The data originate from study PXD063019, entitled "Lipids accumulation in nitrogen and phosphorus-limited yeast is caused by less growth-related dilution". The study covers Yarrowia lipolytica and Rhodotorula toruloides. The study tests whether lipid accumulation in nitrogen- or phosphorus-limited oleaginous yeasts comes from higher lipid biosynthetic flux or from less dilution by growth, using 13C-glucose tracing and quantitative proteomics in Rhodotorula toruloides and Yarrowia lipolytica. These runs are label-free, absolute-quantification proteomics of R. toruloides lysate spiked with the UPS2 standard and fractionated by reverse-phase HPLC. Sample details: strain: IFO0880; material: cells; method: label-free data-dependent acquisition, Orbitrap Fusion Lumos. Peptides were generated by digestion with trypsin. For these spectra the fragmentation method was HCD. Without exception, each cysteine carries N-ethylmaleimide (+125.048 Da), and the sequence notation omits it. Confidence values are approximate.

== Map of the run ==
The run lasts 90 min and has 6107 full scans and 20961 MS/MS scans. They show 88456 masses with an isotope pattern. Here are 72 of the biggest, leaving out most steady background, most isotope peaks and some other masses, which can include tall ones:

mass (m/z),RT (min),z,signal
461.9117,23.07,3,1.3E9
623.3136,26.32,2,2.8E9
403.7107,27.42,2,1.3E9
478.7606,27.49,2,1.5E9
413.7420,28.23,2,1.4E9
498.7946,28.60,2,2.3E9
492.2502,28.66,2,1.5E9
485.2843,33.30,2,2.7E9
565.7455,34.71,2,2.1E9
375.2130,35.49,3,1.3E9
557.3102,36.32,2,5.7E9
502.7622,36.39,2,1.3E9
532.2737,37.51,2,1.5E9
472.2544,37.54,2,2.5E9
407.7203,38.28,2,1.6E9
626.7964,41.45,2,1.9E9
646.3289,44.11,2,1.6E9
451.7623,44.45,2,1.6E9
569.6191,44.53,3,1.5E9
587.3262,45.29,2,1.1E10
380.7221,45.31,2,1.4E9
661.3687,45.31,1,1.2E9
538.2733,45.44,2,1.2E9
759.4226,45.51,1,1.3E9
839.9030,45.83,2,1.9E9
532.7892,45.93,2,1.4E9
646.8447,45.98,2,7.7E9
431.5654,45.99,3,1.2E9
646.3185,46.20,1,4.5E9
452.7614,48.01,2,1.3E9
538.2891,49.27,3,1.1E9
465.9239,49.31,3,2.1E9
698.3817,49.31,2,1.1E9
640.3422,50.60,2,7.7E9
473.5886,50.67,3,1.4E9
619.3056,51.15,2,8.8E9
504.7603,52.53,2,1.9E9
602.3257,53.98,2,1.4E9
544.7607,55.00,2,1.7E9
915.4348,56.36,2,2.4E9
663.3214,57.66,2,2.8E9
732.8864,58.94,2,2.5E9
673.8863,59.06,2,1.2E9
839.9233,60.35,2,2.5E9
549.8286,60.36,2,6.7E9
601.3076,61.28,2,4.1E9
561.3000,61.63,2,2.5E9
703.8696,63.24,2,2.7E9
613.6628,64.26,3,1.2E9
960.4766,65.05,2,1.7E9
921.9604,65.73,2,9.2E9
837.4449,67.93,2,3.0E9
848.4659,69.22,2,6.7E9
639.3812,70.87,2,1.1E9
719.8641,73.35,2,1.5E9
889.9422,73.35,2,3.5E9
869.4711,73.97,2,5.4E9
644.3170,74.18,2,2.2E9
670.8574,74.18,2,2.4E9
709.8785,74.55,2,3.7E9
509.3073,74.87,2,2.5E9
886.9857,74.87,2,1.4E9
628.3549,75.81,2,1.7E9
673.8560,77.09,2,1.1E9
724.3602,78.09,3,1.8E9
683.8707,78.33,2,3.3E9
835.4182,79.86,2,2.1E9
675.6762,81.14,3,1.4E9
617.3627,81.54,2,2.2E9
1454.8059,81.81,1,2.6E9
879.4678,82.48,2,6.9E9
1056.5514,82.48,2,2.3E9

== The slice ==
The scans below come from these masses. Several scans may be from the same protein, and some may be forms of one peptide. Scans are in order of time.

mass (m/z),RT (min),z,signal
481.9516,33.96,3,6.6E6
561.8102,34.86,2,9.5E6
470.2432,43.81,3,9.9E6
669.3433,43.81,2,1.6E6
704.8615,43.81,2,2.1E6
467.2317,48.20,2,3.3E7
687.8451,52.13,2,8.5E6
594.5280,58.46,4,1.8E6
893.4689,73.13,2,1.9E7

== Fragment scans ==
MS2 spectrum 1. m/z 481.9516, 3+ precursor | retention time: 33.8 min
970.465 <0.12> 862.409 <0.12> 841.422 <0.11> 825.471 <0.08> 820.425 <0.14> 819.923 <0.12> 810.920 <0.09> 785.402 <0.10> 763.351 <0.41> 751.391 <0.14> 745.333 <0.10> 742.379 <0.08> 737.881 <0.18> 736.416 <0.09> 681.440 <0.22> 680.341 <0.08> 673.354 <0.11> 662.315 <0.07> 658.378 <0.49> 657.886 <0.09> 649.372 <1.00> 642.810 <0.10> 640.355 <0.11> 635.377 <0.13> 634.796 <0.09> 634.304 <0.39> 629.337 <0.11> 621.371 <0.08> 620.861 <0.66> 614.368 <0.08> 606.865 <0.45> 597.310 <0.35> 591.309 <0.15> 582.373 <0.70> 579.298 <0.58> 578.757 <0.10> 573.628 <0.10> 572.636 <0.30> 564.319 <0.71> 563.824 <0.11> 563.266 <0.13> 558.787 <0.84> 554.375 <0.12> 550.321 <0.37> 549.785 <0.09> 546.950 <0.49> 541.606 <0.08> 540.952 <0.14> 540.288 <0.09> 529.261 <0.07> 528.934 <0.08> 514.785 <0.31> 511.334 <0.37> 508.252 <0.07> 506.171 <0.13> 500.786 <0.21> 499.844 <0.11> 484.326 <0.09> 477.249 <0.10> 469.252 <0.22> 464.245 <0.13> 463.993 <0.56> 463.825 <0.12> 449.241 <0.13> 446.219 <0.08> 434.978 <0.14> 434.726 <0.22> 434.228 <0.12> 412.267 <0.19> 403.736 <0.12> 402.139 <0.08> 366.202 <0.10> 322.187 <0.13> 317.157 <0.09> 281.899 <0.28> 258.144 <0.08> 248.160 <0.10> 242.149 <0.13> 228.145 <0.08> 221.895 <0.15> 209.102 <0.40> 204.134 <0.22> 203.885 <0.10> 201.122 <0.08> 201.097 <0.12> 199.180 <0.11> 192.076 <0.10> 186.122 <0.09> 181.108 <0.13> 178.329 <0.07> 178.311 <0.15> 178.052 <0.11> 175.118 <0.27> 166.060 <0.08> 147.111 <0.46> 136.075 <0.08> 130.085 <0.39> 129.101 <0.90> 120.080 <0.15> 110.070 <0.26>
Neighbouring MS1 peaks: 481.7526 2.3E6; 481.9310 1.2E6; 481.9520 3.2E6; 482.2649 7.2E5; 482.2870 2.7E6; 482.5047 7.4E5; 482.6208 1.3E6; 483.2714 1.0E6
Matches:
#1 GRYPTRPTVVLGK: 0.65
#2 none of these: 0.35
Annotated peaks: y1 (147.11) | y2 (204.13) | b6++ (366.20) | b9++ (514.79) | b10++ (564.32) | b11++ (620.86) | b12++ (649.37) | y1-H2O (129.10) | y1-NH3 (130.09) | y2-H2O (186.12) | imm. Y (136.08)
Probably co-isolated: RAAIVAVEAEGETK/3 at m/z 481.93, with b2 (228.15) | y2 (248.16) | b4 (412.27) | b5 (511.33) | y5 (563.27) | b6 (582.37) | y6 (634.30) | b7 (681.44) | y7 (763.35) | y8 (862.41)

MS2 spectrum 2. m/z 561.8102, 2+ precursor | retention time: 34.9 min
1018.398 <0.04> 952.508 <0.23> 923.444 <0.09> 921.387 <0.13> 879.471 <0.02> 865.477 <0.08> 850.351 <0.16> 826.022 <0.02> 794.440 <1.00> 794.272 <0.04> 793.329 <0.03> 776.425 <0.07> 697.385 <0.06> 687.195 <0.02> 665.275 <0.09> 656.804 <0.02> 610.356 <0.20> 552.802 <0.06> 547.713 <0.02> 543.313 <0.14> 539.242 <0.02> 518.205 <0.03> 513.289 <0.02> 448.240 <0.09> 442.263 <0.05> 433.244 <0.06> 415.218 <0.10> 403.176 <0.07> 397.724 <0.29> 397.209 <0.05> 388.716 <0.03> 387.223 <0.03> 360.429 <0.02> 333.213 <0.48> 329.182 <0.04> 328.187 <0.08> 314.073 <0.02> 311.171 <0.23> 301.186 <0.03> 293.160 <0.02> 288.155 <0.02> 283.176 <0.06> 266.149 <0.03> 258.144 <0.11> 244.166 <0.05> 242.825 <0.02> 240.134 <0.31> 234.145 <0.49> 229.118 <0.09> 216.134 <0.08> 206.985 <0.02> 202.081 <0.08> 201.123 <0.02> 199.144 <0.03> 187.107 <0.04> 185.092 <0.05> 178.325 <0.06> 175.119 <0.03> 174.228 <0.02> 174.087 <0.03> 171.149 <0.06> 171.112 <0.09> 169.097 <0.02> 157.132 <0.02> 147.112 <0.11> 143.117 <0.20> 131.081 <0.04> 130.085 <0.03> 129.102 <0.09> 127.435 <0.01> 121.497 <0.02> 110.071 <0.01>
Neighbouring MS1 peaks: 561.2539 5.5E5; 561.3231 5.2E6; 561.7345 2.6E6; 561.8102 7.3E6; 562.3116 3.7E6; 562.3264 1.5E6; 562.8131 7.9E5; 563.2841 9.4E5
Matches:
#1 GLSAPSPAPTPK: 0.99
Annotated peaks: y1 (147.11) | y2 (244.17) | y4 (442.26) | y6 (610.36) | y7 (697.39) | y8 (794.44) | y8++ (397.72) | y9 (865.48) | y9++ (433.24) | y10 (952.51) | b2 (171.11) | b3 (258.14) | b4 (329.18) | y1-H2O (129.10) | y1-NH3 (130.09) | y3-NH3 (328.19) | y8-H2O (776.43) | y8-H2O++ (388.72) | b3-H2O (240.13) | b4-H2O (311.17) | a2 (143.12) | a4 (301.19) | parent-H2O++ (552.80) | internal AP (169.10) | internal PS (185.09) | internal LS (201.12) | internal PAP (266.15)

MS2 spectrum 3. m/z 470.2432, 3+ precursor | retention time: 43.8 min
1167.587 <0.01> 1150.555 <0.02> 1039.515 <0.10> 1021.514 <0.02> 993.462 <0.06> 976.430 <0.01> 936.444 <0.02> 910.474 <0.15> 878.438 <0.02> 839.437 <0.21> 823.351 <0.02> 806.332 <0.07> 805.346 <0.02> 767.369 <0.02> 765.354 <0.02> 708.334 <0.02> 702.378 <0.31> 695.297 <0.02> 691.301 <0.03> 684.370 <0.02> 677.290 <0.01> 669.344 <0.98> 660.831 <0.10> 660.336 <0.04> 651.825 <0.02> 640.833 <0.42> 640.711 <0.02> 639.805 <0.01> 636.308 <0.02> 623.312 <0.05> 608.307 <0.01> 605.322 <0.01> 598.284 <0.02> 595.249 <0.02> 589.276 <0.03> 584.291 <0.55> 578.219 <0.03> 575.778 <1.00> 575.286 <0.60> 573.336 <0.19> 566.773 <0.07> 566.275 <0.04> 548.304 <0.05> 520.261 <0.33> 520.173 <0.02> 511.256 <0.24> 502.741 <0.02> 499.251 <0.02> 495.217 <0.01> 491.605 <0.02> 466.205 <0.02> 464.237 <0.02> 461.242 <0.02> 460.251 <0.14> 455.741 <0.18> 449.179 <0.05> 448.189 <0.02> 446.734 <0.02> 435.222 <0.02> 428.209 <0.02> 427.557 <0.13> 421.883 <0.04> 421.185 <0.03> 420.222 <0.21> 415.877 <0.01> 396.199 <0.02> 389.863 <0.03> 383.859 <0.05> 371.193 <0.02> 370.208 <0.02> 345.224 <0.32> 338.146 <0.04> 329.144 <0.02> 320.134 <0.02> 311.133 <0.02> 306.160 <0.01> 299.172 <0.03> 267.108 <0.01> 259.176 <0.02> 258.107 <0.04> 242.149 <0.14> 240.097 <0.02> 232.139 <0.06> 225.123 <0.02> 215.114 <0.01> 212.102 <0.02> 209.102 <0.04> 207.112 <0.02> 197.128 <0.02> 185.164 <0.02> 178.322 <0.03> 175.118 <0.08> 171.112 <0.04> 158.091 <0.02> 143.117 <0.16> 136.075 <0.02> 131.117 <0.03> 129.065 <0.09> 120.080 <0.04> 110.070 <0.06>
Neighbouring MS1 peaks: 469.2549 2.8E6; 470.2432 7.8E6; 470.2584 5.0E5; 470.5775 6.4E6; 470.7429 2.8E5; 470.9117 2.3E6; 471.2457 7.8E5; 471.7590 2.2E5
Matches:
#1 AGLQEAHELDLGR: 0.99
Annotated peaks: y1 (175.12) | y2 (232.14) | y3 (345.22) | y4 (460.25) | y5 (573.34) | y6 (702.38) | y7 (839.44) | y7++ (420.22) | y8 (910.47) | y8++ (455.74) | y9 (1039.52) | y9++ (520.26) | y10++ (584.29) | y10+++ (389.86) | y11++ (640.83) | y11+++ (427.56) | y12++ (669.34) | b2 (129.07) | b3 (242.15) | b4 (370.21) | b5 (499.25) | y1-NH3 (158.09) | y2-NH3 (215.11) | y6-H2O (684.37) | y8-H2O++ (446.73) | y9-H2O (1021.51) | y9-H2O++ (511.26) | y10-NH3 (1150.56) | y10-H2O++ (575.29) | y10-NH3++ (575.78) | y12-H2O++ (660.34) | y12-NH3++ (660.83) | parent-H2O+++ (464.24) | internal GL-CO (143.12) | internal GL (171.11) | internal AH (209.10) | internal QE-H2O (240.10) | internal QE (258.11) | internal HE (267.11) | internal GLQ (299.17) | internal QEA-H2O (311.13) | internal EAH-H2O (320.13) | internal QEA (329.14) | internal EAH (338.15) | internal LQE (371.19) | internal QEAH (466.21) | internal HELD (495.22) | imm. H (110.07)

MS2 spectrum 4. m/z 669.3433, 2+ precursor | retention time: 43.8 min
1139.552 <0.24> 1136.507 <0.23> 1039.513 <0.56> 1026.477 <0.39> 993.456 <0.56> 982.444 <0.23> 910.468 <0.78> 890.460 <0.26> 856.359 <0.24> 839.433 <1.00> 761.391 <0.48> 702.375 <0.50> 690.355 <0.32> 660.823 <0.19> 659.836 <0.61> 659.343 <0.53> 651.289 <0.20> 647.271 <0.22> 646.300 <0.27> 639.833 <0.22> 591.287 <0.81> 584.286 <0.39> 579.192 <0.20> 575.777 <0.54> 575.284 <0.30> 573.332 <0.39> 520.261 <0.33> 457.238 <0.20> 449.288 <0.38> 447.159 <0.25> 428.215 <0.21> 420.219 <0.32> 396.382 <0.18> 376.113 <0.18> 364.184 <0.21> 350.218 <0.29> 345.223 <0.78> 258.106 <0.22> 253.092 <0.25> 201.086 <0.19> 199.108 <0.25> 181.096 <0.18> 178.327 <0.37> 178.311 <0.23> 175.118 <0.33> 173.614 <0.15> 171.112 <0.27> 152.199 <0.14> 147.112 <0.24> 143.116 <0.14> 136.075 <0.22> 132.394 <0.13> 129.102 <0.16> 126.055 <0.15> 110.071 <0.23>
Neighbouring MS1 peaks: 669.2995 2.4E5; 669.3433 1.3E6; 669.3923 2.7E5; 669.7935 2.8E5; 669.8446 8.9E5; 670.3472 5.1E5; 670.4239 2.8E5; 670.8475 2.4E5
Relative to scan 3, this peptide measures about 71.04 Da lighter. The two peak together, so the shorter may have broken off the longer in the ion source. The peaks in common include that scan's y5, y6, y7, y7++, y8, y9, y9++ and y10++. Shifted by that mass: scan 3's b3 to 171.11 (b2 here), b5 to 428.22 (b4 here).
Matches:
#1 GLQEAHELDLGR: 0.99
Annotated peaks: y1 (175.12) | y3 (345.22) | y5 (573.33) | y6 (702.38) | y7 (839.43) | y7++ (420.22) | y8 (910.47) | y9 (1039.51) | y9++ (520.26) | y10++ (584.29) | b2 (171.11) | b4 (428.22) | b9 (993.46) | y10-H2O++ (575.28) | y10-NH3++ (575.78) | a2 (143.12) | parent-NH3++ (660.82) | internal EA (201.09) | internal QE (258.11) | imm. H (110.07)

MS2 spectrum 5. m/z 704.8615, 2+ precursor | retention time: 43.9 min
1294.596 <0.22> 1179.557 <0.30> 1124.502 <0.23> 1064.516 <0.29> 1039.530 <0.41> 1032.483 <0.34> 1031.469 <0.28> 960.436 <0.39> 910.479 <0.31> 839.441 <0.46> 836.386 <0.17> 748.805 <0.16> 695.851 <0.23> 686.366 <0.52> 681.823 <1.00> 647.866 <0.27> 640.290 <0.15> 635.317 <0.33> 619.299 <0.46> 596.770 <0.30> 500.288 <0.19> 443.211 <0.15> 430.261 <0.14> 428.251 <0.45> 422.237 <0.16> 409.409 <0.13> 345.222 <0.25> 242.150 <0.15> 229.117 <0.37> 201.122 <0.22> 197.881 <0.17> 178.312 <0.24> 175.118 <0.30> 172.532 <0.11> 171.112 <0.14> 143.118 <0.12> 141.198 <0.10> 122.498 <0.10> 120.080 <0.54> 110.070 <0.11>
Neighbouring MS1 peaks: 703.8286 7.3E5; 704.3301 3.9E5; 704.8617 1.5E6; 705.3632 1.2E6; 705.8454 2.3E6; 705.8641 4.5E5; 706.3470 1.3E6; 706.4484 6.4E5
The same neutral mass as scan 3, in a different charge state and at about the same time. Recurring here: scan 3's b3, y1, y3, y7, y8 and y9.
Matches:
#1 AGLQEAHELDLGR: 0.99
Annotated peaks: y1 (175.12) | y3 (345.22) | y7 (839.44) | y8 (910.48) | y9 (1039.53) | b3 (242.15) | b8 (836.39) | b10 (1064.52) | parent-H2O++ (695.85) | imm. H (110.07)

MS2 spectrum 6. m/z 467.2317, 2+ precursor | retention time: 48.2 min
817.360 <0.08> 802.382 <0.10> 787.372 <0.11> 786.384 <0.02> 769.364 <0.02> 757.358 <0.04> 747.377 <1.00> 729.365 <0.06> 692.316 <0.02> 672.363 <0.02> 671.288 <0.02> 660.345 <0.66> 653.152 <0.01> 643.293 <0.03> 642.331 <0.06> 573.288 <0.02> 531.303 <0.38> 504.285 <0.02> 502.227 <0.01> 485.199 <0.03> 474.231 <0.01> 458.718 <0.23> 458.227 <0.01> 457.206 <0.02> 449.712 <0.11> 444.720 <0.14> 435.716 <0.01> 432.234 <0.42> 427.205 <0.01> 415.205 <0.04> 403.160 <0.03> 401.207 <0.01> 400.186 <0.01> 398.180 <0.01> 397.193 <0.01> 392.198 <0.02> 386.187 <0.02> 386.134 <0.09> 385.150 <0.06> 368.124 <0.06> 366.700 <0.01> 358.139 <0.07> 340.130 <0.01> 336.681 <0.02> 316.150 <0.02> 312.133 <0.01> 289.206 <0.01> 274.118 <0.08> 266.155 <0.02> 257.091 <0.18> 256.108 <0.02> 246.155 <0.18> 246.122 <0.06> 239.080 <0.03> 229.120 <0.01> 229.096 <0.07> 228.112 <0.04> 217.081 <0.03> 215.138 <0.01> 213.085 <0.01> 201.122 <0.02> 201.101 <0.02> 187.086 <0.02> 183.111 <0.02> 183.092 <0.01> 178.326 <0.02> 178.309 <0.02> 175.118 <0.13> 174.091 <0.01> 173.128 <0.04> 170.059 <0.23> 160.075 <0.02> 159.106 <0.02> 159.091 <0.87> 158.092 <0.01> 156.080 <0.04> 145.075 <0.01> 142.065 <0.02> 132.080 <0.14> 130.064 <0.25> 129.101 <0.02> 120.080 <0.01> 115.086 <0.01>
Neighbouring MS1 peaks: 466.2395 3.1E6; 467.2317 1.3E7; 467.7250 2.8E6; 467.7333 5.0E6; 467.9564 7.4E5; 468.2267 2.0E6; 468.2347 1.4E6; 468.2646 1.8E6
Matches:
#1 WSEVWAR: 0.99
Annotated peaks: y1 (175.12) | y2 (246.16) | y3 (432.23) | y4 (531.30) | y4++ (266.16) | y5 (660.35) | y6 (747.38) | b2 (274.12) | b3 (403.16) | b4 (502.23) | y1-NH3 (158.09) | y3-NH3 (415.21) | y5-H2O (642.33) | y6-H2O (729.37) | b2-H2O (256.11) | b3-H2O (385.15) | a2 (246.12) | a4 (474.23) | parent-H2O++ (458.23) | parent-NH3++ (458.72) | internal SE (217.08) | internal SEV (316.15) | imm. W (159.09)

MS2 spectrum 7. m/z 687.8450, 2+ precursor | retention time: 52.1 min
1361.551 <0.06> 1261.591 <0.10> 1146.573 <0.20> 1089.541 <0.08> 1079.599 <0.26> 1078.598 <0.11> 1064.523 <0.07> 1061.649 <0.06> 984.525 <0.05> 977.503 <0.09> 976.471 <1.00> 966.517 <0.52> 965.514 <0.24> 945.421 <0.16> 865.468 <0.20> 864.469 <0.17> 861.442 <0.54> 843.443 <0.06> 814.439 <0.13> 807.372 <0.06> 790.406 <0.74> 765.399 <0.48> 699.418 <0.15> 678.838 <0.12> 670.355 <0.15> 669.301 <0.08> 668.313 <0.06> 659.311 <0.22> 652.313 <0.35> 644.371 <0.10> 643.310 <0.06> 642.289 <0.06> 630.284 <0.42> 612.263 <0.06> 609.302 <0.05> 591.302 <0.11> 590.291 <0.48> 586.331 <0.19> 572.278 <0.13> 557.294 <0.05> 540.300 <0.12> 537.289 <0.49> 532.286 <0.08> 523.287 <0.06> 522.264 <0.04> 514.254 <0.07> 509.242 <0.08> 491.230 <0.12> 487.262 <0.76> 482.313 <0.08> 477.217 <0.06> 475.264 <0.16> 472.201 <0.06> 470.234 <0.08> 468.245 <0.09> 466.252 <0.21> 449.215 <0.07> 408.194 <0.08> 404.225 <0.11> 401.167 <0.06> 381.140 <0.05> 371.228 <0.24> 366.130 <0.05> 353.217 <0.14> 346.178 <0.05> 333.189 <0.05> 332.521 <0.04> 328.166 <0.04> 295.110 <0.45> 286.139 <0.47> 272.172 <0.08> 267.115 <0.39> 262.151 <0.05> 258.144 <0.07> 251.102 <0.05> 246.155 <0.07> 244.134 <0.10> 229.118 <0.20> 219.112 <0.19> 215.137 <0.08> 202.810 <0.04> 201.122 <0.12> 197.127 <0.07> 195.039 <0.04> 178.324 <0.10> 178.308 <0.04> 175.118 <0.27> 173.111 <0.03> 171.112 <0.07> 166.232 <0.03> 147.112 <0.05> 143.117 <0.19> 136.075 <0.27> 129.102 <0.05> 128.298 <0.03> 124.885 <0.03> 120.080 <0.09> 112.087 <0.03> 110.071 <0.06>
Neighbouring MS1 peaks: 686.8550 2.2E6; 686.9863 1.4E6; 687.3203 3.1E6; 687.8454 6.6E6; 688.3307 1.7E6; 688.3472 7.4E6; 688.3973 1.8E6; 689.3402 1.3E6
Matches:
#1 LDGLDATVDAAASR: 0.99
Annotated peaks: y1 (175.12) | y2 (262.15) | y3 (333.19) | y4 (404.23) | y5 (475.26) | y6 (590.29) | y8 (790.41) | y9 (861.44) | y10 (976.47) | y11 (1089.54) | y12 (1146.57) | y13 (1261.59) | b2 (229.12) | b3 (286.14) | b5 (514.25) | y6-H2O (572.28) | y9-H2O (843.44) | b7-H2O (668.31) | a2 (201.12) | a3 (258.14) | parent-H2O++ (678.84) | internal DGLD (401.17) | imm. R-NH3 (112.09)

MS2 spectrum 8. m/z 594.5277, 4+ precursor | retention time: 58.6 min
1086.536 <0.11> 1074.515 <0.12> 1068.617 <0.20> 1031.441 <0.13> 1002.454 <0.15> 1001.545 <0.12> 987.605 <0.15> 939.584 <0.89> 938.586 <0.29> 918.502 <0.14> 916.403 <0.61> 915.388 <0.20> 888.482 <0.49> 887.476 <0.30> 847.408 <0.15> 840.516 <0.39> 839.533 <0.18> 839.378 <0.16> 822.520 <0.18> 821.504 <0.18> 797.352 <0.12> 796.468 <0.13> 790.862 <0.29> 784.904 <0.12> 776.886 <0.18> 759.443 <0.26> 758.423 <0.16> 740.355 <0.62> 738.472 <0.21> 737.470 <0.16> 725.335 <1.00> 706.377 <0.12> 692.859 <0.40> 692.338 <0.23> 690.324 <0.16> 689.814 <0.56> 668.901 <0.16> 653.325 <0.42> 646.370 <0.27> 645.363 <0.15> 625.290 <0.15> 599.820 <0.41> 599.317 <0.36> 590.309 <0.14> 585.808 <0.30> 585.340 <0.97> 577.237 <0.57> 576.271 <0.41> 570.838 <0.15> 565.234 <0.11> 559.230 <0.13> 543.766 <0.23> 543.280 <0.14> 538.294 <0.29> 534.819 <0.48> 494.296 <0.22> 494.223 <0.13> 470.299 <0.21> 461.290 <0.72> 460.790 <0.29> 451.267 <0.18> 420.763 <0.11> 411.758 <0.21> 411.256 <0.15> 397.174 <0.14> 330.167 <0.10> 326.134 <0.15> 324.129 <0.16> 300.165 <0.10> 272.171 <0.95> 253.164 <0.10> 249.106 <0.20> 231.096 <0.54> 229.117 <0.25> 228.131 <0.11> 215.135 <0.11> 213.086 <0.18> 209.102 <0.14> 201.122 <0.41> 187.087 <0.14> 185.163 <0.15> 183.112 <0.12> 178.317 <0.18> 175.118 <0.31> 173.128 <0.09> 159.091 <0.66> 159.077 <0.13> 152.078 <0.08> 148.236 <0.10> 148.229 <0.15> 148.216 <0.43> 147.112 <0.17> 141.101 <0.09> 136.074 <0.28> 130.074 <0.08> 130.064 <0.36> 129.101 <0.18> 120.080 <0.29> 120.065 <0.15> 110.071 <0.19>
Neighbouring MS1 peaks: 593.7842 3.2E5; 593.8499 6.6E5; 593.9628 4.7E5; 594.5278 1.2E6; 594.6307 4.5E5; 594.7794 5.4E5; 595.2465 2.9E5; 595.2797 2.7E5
Matches:
#1 KPYSDATSHVYEAWSDSYLR: 0.99
Annotated peaks: y1 (175.12) | y3 (451.27) | y4 (538.29) | y5 (653.33) | y6 (740.36) | b9++ (494.22) | b10 (1086.54) | b10++ (543.77) | b11++ (625.29) | b12++ (689.81) | b13++ (725.34) | imm. H (110.07) | imm. Y (136.07) | imm. W (159.09)

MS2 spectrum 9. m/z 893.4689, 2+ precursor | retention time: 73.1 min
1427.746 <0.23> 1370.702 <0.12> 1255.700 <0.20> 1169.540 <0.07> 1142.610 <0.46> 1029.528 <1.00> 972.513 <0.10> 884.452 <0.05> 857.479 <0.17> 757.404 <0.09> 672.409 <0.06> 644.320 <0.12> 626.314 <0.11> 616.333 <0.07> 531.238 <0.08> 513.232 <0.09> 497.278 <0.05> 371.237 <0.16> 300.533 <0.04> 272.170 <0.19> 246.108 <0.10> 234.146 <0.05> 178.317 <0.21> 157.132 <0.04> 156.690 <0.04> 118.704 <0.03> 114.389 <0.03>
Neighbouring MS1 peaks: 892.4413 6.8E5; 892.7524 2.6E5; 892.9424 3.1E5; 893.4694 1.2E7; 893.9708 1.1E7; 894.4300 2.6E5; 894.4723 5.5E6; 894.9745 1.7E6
Matches:
#1 TGSLGDLIGDANTTVVPR: 0.99
Annotated peaks: y2 (272.17) | y3 (371.24) | y6 (672.41) | y8 (857.48) | y9 (972.51) | y10 (1029.53) | y11 (1142.61) | y12 (1255.70) | y13 (1370.70) | y14 (1427.75) | b3 (246.11) | b6 (531.24) | b7 (644.32) | b8 (757.40) | b6-H2O (513.23) | b7-H2O (626.31) | parent-H2O++ (884.45)

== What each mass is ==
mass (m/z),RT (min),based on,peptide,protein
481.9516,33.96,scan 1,GRYPTRPTVVLGK (uncertain),"Uncharacterized protein (A0A2S9ZW12), if the peptide is right"
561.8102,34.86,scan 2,GLSAPSPAPTPK,BY PROTMAP: gi|342319308|gb|EGU11257.1| Nuclear pore complex protein [Rhodotorula glutinis ATCC 204091] (A0A0K3C7R5)
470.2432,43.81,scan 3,AGLQEAHELDLGR,Uncharacterized protein (A0A2S9ZW12)
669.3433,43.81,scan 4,GLQEAHELDLGR,Uncharacterized protein (A0A2S9ZW12)
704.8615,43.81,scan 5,AGLQEAHELDLGR,Uncharacterized protein (A0A2S9ZW12)
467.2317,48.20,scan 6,WSEVWAR,BY PROTMAP: gi|342319308|gb|EGU11257.1| Nuclear pore complex protein [Rhodotorula glutinis ATCC 204091] (A0A0K3C7R5)
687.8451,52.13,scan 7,LDGLDATVDAAASR,BY PROTMAP: gi|342319308|gb|EGU11257.1| Nuclear pore complex protein [Rhodotorula glutinis ATCC 204091] (A0A0K3C7R5)
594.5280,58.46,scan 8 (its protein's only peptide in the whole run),KPYSDATSHVYEAWSDSYLR,Proteophosphoglycan ppg4 (A0A0K3CN19) (rests on one peptide)
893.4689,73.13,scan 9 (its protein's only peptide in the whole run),TGSLGDLIGDANTTVVPR,DNA damage-binding protein 1 (A0A2S9ZYH5) (rests on one peptide)

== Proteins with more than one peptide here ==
- Scans 2, 6 and 7: 3 peptides of BY PROTMAP: gi|342319308|gb|EGU11257.1| Nuclear pore complex protein [Rhodotorula glutinis ATCC 204091] (FGENESH: predicted gene_1.734, A0A0K3C7R5). These scans cover residues 647-653, 693-706 and 1227-1238 of its 2763 residues.
- Scans 3, 4 and 5: 2 peptides of Uncharacterized protein (AAT19DRAFT_11598, A0A2S9ZW12). These scans cover residues 626-638 of its 717 residues. Scan 1 may belong here too.